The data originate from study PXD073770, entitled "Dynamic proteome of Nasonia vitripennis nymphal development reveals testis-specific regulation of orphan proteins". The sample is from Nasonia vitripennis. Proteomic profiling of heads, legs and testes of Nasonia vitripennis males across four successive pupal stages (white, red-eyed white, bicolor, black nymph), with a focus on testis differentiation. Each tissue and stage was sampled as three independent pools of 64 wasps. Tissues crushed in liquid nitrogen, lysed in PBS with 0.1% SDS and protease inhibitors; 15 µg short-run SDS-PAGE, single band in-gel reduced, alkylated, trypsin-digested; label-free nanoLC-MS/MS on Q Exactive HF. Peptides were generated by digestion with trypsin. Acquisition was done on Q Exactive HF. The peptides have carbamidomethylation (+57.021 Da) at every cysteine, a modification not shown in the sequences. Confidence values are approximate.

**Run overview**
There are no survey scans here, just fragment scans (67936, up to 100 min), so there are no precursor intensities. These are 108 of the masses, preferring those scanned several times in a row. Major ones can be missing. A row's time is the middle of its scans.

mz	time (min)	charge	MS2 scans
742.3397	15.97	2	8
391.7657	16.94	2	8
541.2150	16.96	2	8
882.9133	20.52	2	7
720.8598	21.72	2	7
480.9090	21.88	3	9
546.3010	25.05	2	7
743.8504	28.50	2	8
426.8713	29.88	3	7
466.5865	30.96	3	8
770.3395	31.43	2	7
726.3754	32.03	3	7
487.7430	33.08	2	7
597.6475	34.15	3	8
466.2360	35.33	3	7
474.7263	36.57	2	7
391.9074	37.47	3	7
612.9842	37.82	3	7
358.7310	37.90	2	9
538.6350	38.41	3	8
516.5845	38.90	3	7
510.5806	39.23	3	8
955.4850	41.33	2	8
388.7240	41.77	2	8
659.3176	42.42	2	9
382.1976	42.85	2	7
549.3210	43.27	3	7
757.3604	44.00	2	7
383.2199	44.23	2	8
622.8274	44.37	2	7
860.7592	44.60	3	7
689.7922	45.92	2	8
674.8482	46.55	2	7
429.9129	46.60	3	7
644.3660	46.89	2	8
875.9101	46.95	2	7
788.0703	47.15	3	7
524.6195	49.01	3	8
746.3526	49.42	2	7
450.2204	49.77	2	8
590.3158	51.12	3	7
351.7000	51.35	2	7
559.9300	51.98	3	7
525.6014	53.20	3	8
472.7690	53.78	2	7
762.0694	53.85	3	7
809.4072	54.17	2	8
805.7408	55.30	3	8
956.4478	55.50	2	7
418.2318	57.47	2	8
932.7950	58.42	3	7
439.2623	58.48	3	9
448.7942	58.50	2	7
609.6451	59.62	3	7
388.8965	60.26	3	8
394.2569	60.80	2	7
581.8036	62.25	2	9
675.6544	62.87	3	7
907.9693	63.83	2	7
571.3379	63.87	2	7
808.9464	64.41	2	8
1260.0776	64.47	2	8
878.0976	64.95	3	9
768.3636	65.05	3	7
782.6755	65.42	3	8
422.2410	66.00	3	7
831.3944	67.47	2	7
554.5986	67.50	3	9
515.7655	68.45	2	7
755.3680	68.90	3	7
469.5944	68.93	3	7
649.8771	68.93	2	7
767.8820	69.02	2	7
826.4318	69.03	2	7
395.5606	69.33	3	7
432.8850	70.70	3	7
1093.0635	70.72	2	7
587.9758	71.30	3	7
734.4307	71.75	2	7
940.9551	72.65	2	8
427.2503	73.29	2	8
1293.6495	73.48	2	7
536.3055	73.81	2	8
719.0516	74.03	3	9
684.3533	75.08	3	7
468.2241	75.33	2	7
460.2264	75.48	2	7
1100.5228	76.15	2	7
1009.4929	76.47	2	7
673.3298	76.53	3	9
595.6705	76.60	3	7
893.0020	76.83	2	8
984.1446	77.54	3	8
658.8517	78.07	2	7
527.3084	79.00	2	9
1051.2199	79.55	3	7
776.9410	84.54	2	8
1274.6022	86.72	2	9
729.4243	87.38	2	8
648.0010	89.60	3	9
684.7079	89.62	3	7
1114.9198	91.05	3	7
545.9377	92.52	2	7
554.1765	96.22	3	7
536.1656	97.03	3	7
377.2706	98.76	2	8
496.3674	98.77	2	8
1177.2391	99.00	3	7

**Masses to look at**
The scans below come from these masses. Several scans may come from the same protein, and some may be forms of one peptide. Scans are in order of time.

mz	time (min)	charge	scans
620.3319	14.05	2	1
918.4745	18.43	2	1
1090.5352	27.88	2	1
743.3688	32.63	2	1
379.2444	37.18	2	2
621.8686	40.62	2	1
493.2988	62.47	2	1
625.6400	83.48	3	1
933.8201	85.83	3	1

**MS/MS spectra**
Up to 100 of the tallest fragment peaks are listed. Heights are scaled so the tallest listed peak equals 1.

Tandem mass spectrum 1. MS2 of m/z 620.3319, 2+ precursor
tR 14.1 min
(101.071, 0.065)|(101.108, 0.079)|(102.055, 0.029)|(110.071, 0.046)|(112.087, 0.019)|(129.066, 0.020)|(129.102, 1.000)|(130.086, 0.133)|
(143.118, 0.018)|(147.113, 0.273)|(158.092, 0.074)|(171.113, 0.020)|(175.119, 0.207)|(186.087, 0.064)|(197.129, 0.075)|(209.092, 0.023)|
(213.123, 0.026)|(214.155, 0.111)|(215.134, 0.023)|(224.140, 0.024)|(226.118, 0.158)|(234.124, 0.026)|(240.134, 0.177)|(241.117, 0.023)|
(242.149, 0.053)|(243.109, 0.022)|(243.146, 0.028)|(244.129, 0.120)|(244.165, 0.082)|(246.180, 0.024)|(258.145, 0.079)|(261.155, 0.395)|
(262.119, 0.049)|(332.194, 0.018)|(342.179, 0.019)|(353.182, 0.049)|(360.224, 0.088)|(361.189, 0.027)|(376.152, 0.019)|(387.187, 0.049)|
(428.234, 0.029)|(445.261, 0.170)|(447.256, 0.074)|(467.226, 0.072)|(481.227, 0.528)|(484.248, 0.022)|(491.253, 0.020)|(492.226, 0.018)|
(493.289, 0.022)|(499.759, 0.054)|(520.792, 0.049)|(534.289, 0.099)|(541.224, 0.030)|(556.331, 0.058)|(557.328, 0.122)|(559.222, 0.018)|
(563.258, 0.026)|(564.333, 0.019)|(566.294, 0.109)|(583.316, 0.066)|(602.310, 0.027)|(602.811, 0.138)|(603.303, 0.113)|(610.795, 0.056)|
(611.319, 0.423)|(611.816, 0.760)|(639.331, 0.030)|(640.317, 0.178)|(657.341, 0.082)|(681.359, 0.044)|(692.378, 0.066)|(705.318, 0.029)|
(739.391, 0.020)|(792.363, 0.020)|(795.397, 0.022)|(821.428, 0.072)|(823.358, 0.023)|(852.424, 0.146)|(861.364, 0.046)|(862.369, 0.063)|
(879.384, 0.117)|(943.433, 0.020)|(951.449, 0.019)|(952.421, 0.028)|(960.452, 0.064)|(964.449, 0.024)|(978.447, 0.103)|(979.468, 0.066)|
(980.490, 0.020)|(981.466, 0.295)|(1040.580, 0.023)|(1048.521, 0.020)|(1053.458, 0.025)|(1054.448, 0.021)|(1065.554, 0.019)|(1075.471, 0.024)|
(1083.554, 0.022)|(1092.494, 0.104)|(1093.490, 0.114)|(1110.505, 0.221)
Proposed peptide: QIQNVPDNRR
Confidence in the match: 99%
From: Mitochondrial proton/calcium exchanger protein (A0A7M7PVU2)
Fragment ions: 175.119 y1 | 445.261 y3 | 657.341 y5 | 499.759 y8^2+ | 242.149 b2 | 484.248 b4 | 583.316 b5 | 795.397 b7 | 158.092 y1-NH3 | 428.234 y3-NH3 | 639.331 y5-H2O | 640.317 y5-NH3 | 224.140 b2-H2O | 353.182 b3-NH3 | 467.226 b4-NH3 | 566.294 b5-NH3 | 1048.521 b9-NH3 | 101.071 a1 | 214.155 a2 | 611.319 prec-H2O^2+ | 611.816 prec-NH3^2+ | 342.179 QNV internal | 112.087 immonium R-NH3
Likely co-fragmented peptide: KEEGNFSSVNK (2+, m/z 619.80): 147.113 y1 | 258.145 b2 | 261.155 y2 | 360.224 y3 | 387.187 b3 | 447.256 y4 | 534.289 y5 | 681.359 y6 | 705.318 b6 | 852.424 y8 | 879.384 b8 | 978.447 b9 | 981.466 y9 | 1092.494 b10 | 1110.505 y10

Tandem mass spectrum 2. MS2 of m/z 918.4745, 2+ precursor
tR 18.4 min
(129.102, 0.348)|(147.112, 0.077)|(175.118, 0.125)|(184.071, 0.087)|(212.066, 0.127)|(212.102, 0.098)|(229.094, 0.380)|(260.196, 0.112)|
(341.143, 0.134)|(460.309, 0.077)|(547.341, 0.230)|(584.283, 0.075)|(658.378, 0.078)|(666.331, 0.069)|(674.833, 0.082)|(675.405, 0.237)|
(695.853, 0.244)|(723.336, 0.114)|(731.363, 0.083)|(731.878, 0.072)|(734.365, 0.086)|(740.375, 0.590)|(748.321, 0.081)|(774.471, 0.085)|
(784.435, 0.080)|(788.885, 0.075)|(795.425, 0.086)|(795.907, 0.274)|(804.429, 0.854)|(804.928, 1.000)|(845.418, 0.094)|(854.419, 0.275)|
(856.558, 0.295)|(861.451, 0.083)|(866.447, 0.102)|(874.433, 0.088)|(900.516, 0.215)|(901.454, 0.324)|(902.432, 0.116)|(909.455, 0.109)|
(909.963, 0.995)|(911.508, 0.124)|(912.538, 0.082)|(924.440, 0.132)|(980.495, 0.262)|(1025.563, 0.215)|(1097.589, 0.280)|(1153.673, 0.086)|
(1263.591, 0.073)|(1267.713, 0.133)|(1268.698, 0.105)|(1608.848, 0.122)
Proposed peptide: NNPNENKNHVQSSLLK
Confidence in the match: 99%
From: Mitochondrial proton/calcium exchanger protein (A0A7M7PVU2)
Fragment ions: 147.112 y1 | 260.196 y2 | 460.309 y4 | 547.341 y5 | 675.405 y6 | 774.471 y7 | 1025.563 y9 | 1153.673 y10 | 1267.713 y11 | 804.429 y14^2+ | 861.451 y15^2+ | 229.094 b2 | 788.885 b14^2+ | 845.418 b15^2+ | 129.102 y1-H2O | 658.378 y6-NH3 | 795.425 y14-H2O^2+ | 795.907 y14-NH3^2+ | 212.066 b2-NH3 | 723.336 b13-H2O^2+ | 909.455 prec-H2O^2+ | 909.963 prec-NH3^2+ | 212.102 NP internal | 341.143 PNE internal | 804.928 y14^2+ M+1

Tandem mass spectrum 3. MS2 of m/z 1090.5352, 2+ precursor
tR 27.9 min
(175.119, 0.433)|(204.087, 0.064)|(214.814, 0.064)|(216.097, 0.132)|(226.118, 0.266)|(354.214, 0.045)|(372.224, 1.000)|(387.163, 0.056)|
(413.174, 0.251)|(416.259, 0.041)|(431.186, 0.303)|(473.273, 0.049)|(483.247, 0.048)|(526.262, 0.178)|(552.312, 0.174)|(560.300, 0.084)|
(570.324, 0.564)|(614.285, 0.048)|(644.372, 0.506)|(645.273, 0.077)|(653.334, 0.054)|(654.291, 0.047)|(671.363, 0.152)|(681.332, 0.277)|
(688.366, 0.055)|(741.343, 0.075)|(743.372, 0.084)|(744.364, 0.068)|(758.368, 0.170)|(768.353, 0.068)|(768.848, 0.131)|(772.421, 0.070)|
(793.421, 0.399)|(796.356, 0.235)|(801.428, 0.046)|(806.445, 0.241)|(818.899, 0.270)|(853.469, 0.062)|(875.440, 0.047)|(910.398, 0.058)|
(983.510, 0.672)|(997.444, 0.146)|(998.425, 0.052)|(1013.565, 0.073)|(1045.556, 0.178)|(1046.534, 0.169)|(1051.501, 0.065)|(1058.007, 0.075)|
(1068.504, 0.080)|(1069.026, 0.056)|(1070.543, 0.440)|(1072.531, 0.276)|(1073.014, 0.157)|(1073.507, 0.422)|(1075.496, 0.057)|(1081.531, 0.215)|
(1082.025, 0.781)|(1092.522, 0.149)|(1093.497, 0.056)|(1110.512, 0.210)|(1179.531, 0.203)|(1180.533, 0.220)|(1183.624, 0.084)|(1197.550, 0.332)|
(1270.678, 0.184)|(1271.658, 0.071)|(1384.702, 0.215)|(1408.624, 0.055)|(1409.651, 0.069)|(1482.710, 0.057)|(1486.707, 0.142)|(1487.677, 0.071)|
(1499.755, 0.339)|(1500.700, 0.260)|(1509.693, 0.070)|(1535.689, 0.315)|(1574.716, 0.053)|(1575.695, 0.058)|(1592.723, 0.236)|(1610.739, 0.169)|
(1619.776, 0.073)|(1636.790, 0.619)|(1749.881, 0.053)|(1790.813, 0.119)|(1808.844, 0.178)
Proposed peptide: NTNTIHDNSLSPNTTPTPQK
Confidence in the match: 99%
From: Mitochondrial proton/calcium exchanger protein (A0A7M7PVU2)
Fragment ions: 372.224 y3 | 473.273 y4 | 570.324 y5 | 671.363 y6 | 772.421 y7 | 983.510 y9 | 1070.543 y10 | 1183.624 y11 | 1270.678 y12 | 1384.702 y13 | 1499.755 y14 | 1636.790 y15 | 818.899 y15^2+ | 1749.881 y16 | 875.440 y16^2+ | 216.097 b2 | 431.186 b4 | 681.332 b6 | 796.356 b7 | 910.398 b8 | 997.444 b9 | 1110.512 b10 | 1197.550 b11 | 1408.624 b13 | 1509.693 b14 | 1610.739 b15 | 1808.844 b17 | 354.214 y3-H2O | 552.312 y5-H2O | 1482.710 y14-NH3 | 1619.776 y15-NH3 | 413.174 b4-H2O | 526.262 b5-H2O | 1092.522 b10-H2O | 1093.497 b10-NH3 | 1179.531 b11-H2O | 1180.533 b11-NH3 | 1592.723 b15-H2O | 1790.813 b17-H2O | 653.334 a6 | 1081.531 prec-H2O^2+ | 1082.025 prec-NH3^2+ | 226.118 PQ internal

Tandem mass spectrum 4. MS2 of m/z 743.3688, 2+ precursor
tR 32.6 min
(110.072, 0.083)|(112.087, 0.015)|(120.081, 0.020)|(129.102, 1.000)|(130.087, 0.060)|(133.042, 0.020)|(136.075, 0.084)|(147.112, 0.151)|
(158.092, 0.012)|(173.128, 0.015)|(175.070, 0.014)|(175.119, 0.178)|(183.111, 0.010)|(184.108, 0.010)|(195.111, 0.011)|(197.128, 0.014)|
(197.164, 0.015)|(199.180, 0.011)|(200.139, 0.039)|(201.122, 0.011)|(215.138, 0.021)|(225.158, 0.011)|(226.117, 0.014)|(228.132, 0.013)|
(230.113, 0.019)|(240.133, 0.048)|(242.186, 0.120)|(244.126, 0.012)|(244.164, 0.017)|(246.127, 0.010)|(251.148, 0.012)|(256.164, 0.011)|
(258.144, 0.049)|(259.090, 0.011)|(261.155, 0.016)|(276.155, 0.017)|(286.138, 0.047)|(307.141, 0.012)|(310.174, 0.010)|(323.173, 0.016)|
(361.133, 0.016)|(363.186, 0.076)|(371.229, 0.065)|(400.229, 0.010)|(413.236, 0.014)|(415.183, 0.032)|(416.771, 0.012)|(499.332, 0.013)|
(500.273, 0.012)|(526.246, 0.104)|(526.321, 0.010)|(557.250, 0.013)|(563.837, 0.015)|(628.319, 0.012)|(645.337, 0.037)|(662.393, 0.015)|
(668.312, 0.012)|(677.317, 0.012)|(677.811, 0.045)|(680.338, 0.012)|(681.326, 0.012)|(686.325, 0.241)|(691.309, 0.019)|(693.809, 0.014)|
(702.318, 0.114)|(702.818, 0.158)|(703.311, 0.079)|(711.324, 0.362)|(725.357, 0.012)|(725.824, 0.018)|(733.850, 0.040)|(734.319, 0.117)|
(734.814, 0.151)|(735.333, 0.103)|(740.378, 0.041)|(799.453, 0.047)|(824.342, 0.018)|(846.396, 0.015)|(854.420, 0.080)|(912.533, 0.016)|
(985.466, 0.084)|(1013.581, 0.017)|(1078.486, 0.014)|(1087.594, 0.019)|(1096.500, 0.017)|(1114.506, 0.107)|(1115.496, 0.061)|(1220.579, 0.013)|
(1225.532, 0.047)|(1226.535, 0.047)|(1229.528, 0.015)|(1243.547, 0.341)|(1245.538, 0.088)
Proposed peptide: IKEEMNTLYSEK as its M+1 isotope
Confidence in the match: 99%
From: Mitochondrial proton/calcium exchanger protein (A0A7M7PVU2)
Fragment ions: 147.112 y1 | 276.155 y2 | 363.186 y3 | 526.246 y4 | 740.378 y6 | 854.420 y7 | 985.466 y8 | 1114.506 y9 | 1243.547 y10 | 686.325 y11^2+ | 242.186 b2 | 371.229 b3 | 500.273 b4 | 846.396 b7 | 129.102 y1-H2O | 130.087 y1-NH3 | 258.144 y2-H2O | 1096.500 y9-H2O | 1225.532 y10-H2O | 1226.535 y10-NH3 | 677.317 y11-H2O^2+ | 677.811 y11-NH3^2+ | 225.158 b2-NH3 | 733.850 prec-H2O^2+ | 136.075 immonium Y

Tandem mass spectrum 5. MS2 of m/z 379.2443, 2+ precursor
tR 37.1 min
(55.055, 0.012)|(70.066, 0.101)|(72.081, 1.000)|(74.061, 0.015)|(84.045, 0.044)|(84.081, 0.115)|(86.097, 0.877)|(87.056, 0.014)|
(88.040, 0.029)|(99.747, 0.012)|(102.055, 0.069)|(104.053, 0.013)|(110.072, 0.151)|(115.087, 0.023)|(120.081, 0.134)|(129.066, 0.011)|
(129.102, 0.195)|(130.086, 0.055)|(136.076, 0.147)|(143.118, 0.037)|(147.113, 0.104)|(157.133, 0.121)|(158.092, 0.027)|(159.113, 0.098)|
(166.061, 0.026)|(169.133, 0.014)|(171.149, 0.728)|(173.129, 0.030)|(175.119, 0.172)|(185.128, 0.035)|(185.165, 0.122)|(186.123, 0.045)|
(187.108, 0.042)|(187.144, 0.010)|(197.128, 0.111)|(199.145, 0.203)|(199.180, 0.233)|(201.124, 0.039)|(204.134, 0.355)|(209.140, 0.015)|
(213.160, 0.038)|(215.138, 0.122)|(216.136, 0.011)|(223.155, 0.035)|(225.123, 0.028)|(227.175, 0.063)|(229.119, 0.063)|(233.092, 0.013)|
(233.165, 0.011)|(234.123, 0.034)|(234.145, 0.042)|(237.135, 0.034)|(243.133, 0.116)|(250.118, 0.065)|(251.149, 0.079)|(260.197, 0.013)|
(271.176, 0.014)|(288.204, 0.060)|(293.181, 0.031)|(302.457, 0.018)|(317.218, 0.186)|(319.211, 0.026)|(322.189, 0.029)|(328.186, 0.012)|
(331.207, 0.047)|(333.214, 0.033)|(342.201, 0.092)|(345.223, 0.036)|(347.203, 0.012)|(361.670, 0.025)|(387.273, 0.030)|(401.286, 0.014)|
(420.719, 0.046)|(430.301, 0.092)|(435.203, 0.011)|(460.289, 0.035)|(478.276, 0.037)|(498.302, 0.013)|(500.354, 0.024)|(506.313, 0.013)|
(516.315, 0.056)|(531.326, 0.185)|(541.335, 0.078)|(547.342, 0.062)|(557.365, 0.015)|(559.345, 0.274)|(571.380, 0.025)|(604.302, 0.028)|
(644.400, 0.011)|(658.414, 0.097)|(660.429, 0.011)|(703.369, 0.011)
Proposed peptide: VVELIGK
Confidence in the match: 98%
From: Mitochondrial proton/calcium exchanger protein (A0A7M7PVU2)
Fragment ions: 147.113 y1 | 204.134 y2 | 317.218 y3 | 430.301 y4 | 559.345 y5 | 658.414 y6 | 199.145 b2 | 328.186 b3 | 129.102 y1-H2O | 130.086 y1-NH3 | 186.123 y2-H2O | 187.108 y2-NH3 | 541.335 y5-H2O | 171.149 a2 | 199.180 LI-CO internal | 201.124 VE-CO internal | 215.138 EL-CO internal | 225.123 EL-H2O internal | 227.175 LI internal | 229.119 VE internal | 243.133 EL internal | 342.201 VEL internal | 72.081 immonium V | 84.045 immonium E-H2O | 84.081 immonium K-NH3 | 86.097 immonium L/I | 102.055 immonium E

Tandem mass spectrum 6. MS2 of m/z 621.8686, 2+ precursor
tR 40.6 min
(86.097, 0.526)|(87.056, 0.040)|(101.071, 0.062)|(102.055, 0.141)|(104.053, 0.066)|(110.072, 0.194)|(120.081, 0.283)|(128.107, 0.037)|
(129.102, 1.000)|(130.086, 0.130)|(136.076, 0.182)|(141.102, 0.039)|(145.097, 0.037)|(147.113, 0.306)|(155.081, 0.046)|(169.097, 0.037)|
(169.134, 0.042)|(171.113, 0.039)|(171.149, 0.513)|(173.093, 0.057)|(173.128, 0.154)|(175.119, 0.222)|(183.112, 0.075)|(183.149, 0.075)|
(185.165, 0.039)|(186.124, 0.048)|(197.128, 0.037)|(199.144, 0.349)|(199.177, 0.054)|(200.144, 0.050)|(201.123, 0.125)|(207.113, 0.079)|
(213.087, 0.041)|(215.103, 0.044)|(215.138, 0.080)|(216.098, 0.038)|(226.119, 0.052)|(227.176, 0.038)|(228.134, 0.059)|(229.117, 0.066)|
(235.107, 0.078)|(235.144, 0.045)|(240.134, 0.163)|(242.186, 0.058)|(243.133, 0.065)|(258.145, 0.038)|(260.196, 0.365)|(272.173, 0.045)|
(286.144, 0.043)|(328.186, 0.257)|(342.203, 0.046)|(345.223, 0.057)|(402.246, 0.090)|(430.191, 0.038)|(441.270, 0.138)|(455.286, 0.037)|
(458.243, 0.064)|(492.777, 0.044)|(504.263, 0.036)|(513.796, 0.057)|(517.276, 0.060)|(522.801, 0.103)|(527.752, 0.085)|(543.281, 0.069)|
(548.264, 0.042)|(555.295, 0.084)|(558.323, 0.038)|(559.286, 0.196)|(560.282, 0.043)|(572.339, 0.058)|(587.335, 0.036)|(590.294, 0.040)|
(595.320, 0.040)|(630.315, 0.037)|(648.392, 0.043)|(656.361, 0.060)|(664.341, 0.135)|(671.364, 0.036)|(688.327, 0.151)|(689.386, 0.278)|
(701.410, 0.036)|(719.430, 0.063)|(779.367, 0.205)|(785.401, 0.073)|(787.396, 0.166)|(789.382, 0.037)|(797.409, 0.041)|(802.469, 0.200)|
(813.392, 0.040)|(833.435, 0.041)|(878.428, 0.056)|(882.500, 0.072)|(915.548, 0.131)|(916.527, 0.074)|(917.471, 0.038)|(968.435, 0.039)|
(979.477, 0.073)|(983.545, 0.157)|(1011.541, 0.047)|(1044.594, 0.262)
Compared with scan 5, the neutral mass is about 485.25 Da heavier. Shared peaks include scan 5's b2, b3 and y1. Moved by the same mass: scan 5's y2 to 689.386 (y6 here), y3 to 802.469 (y7 here), y4 to 915.548 (y8 here), y5 to 1044.594 (y9 here).
Proposed peptide: VVELIGKEDIK
Confidence in the match: 99%
From: Mitochondrial proton/calcium exchanger protein (A0A7M7PVU2)
Fragment ions: 147.113 y1 | 260.196 y2 | 504.263 y4 | 689.386 y6 | 802.469 y7 | 915.548 y8 | 1044.594 y9 | 522.801 y9^2+ | 572.339 y10^2+ | 199.144 b2 | 328.186 b3 | 441.270 b4 | 983.545 b9 | 129.102 y1-H2O | 130.086 y1-NH3 | 242.186 y2-H2O | 671.364 y6-H2O | 513.796 y9-H2O^2+ | 171.149 a2 | 342.203 VEL internal | 430.191 GKED internal | 455.286 VELI internal | 86.097 immonium L/I | 102.055 immonium E
Likely co-fragmented peptide: EKPDTNEATVDFDVQR (3+, m/z 621.96): 175.119 y1 | 258.145 b2 | 402.246 y3 | 517.276 y4 | 664.341 y5 | 779.367 y6

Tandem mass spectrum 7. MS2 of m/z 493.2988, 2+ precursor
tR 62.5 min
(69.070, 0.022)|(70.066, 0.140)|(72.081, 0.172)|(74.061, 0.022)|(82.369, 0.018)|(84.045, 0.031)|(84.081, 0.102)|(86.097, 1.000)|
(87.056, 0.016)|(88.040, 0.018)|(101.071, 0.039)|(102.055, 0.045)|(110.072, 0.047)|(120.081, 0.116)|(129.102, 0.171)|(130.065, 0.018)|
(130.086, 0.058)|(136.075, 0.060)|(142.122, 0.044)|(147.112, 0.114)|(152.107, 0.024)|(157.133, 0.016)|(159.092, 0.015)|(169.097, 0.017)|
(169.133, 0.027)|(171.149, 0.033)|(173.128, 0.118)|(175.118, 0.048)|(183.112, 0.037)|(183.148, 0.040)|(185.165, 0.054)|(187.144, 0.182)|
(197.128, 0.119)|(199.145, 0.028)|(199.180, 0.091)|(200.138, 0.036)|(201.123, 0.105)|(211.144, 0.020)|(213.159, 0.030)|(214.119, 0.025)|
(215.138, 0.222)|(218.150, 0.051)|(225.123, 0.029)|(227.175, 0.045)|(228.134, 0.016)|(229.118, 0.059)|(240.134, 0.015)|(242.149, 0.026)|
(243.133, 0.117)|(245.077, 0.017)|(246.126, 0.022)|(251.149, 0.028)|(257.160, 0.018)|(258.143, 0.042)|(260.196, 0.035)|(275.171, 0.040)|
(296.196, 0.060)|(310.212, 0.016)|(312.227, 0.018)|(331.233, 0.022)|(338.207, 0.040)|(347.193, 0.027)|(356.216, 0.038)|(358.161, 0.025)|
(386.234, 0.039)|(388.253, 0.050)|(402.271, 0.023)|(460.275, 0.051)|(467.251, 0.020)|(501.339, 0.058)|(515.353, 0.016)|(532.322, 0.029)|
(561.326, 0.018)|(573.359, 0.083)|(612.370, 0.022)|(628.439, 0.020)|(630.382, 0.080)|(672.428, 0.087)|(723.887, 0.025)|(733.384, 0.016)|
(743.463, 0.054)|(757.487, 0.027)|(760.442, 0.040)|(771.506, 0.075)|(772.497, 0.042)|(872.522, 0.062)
Proposed peptide: IDELIAAIK
Confidence in the match: 98%
From: Mitochondrial proton/calcium exchanger protein (A0A7M7PVU2)
Fragment ions: 147.112 y1 | 260.196 y2 | 331.233 y3 | 402.271 y4 | 515.353 y5 | 628.439 y6 | 757.487 y7 | 229.118 b2 | 358.161 b3 | 129.102 y1-H2O | 130.086 y1-NH3 | 201.123 a2 | 84.045 immonium E-H2O | 84.081 immonium K-NH3 | 86.097 immonium L/I | 88.040 immonium D | 102.055 immonium E
Likely co-fragmented peptide: ELIEILQK (2+, m/z 493.30): 243.133 b2 | 275.171 y2 | 356.216 b3 | 388.253 y3 | 501.339 y4 | 630.382 y5 | 743.463 y6

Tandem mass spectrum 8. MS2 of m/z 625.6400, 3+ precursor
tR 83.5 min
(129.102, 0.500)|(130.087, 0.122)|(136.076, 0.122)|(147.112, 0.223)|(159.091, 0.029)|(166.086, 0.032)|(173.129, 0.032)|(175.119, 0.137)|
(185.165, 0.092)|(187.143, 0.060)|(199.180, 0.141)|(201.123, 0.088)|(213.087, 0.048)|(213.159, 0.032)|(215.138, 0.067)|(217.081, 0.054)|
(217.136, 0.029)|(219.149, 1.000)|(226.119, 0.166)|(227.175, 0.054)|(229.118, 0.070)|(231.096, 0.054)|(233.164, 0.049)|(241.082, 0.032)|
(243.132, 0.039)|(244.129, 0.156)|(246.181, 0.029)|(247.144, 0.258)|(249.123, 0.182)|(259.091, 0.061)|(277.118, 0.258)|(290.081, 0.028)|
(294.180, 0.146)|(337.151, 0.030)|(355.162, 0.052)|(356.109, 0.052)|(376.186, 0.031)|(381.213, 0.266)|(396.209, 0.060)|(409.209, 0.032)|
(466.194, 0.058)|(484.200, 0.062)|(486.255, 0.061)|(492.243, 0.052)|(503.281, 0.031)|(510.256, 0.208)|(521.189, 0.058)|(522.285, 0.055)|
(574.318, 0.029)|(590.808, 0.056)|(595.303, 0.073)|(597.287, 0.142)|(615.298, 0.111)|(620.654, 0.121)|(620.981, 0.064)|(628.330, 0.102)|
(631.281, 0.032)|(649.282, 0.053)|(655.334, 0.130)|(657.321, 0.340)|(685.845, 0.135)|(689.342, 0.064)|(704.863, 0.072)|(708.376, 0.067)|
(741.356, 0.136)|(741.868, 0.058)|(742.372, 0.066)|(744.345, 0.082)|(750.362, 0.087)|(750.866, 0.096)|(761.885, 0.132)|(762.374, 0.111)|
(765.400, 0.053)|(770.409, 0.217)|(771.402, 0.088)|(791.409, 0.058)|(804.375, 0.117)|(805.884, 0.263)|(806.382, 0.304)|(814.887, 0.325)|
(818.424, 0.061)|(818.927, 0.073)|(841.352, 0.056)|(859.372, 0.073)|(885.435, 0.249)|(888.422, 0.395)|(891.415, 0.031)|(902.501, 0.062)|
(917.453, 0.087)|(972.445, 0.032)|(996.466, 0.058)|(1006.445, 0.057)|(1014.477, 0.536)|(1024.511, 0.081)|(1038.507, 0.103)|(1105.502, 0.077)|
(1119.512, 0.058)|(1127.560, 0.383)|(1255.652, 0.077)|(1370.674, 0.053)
Proposed peptide: VFEEDKIEDIFESFK
Confidence in the match: 99%
From: Mitochondrial proton/calcium exchanger protein (A0A7M7PVU2)
Fragment ions: 147.112 y1 | 294.180 y2 | 381.213 y3 | 510.256 y4 | 657.321 y5 | 770.409 y6 | 885.435 y7 | 1014.477 y8 | 1127.560 y9 | 1255.652 y10 | 628.330 y10^2+ | 1370.674 y11 | 685.845 y11^2+ | 750.362 y12^2+ | 814.887 y13^2+ | 888.422 y14^2+ | 247.144 b2 | 376.186 b3 | 1105.502 b9 | 129.102 y1-H2O | 130.087 y1-NH3 | 492.243 y4-H2O | 996.466 y8-H2O | 741.356 y12-H2O^2+ | 805.884 y13-H2O^2+ | 219.149 a2 | 201.123 DI-CO internal | 215.138 IE-CO internal | 217.081 ES internal | 229.118 DI internal | 231.096 EE-CO internal | 241.082 EE-H2O internal | 243.132 IE internal | 244.129 DK internal | 249.123 FE-CO internal | 259.091 EE internal | 277.118 FE internal | 486.255 EDKI internal | 521.189 FEED internal | 750.866 y12^2+ M+1 | 806.382 y13-H2O^2+ M+1

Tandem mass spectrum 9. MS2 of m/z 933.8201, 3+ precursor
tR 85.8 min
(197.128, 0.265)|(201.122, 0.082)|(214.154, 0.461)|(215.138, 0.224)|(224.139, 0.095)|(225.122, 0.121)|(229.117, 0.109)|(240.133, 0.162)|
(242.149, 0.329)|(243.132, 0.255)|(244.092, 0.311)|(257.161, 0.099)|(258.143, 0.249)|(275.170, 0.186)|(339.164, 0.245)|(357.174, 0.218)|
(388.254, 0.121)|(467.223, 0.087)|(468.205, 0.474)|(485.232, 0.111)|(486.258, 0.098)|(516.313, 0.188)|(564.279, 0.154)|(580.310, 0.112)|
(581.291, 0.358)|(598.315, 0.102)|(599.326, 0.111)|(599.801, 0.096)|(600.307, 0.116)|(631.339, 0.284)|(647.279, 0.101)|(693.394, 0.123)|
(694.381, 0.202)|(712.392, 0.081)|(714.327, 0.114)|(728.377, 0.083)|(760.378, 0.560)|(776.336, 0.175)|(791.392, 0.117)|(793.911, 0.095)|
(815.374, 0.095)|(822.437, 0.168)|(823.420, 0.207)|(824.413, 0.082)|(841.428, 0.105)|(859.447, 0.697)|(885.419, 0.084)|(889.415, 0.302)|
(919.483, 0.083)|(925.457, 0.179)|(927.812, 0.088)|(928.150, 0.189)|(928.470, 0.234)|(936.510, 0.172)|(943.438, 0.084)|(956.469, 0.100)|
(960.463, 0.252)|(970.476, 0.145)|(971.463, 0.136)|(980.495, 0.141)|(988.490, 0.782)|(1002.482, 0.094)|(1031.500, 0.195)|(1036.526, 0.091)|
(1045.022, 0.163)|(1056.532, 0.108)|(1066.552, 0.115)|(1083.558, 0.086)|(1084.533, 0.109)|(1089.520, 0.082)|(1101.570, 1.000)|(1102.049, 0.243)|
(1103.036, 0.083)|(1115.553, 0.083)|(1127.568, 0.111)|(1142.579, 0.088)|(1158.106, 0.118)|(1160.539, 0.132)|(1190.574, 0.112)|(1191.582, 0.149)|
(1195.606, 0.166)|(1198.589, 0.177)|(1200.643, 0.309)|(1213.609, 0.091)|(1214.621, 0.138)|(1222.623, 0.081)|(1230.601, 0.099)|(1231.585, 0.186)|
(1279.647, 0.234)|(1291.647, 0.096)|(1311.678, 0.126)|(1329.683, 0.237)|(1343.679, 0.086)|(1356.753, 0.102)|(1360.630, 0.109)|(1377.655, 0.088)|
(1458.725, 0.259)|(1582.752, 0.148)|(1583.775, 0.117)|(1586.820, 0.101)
Proposed peptide: QLNELIELMEKEEVLEVEDQIQK
Confidence in the match: 99%
From: Mitochondrial proton/calcium exchanger protein (A0A7M7PVU2)
Fragment ions: 275.170 y2 | 388.254 y3 | 516.313 y4 | 631.339 y5 | 760.378 y6 | 859.447 y7 | 988.490 y8 | 1101.570 y9 | 1200.643 y10 | 1329.683 y11 | 1458.725 y12 | 1586.820 y13 | 793.911 y13^2+ | 980.495 y16^2+ | 1045.022 y17^2+ | 1158.106 y19^2+ | 1222.623 y20^2+ | 1279.647 y21^2+ | 242.149 b2 | 485.232 b4 | 598.315 b5 | 1213.609 b10 | 257.161 y2-H2O | 258.143 y2-NH3 | 841.428 y7-H2O | 970.476 y8-H2O | 971.463 y8-NH3 | 1083.558 y9-H2O | 1311.678 y11-H2O | 224.139 b2-H2O | 225.122 b2-NH3 | 339.164 b3-NH3 | 467.223 b4-H2O | 468.205 b4-NH3 | 580.310 b5-H2O | 581.291 b5-NH3 | 693.394 b6-H2O | 694.381 b6-NH3 | 822.437 b7-H2O | 823.420 b7-NH3 | 936.510 b8-NH3 | 1066.552 b9-H2O | 1195.606 b10-H2O | 1582.752 b13-NH3 | 791.392 b13-H2O^2+ | 214.154 a2 | 927.812 prec-H2O^3+ | 201.122 EV-CO internal | 229.117 EV internal | 244.092 NE internal | 357.174 LNE internal | 928.150 prec-H2O^3+ M+1
Likely co-fragmented peptide: LEAEKDELQAALEEAEAALEQEENK (3+, m/z 934.12): 243.132 b2 | 776.336 y6 | 815.374 b7 | 960.463 y8 | 1031.500 y9 | 1160.539 y10 | 1198.589 b11

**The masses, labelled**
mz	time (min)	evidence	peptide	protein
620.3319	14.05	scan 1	QIQNVPDNRR	Mitochondrial proton/calcium exchanger protein (A0A7M7PVU2)
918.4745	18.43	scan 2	NNPNENKNHVQSSLLK	Mitochondrial proton/calcium exchanger protein (A0A7M7PVU2)
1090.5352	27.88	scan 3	NTNTIHDNSLSPNTTPTPQK	Mitochondrial proton/calcium exchanger protein (A0A7M7PVU2)
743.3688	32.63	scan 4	IKEEMNTLYSEK as its M+1 isotope	Mitochondrial proton/calcium exchanger protein (A0A7M7PVU2)
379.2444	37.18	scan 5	VVELIGK	Mitochondrial proton/calcium exchanger protein (A0A7M7PVU2)
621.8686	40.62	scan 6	VVELIGKEDIK	Mitochondrial proton/calcium exchanger protein (A0A7M7PVU2)
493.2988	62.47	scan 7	IDELIAAIK	Mitochondrial proton/calcium exchanger protein (A0A7M7PVU2)
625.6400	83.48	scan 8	VFEEDKIEDIFESFK	Mitochondrial proton/calcium exchanger protein (A0A7M7PVU2)
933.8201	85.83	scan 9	QLNELIELMEKEEVLEVEDQIQK	Mitochondrial proton/calcium exchanger protein (A0A7M7PVU2)

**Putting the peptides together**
- Scans 1, 2, 3, 4, 5, 6, 7, 8 and 9: 9 peptides of Mitochondrial proton/calcium exchanger protein (A0A7M7PVU2). These scans cover residues 573-584, 597-615, 642-652, 657-679, 687-701 and 726-761 of its 768 residues.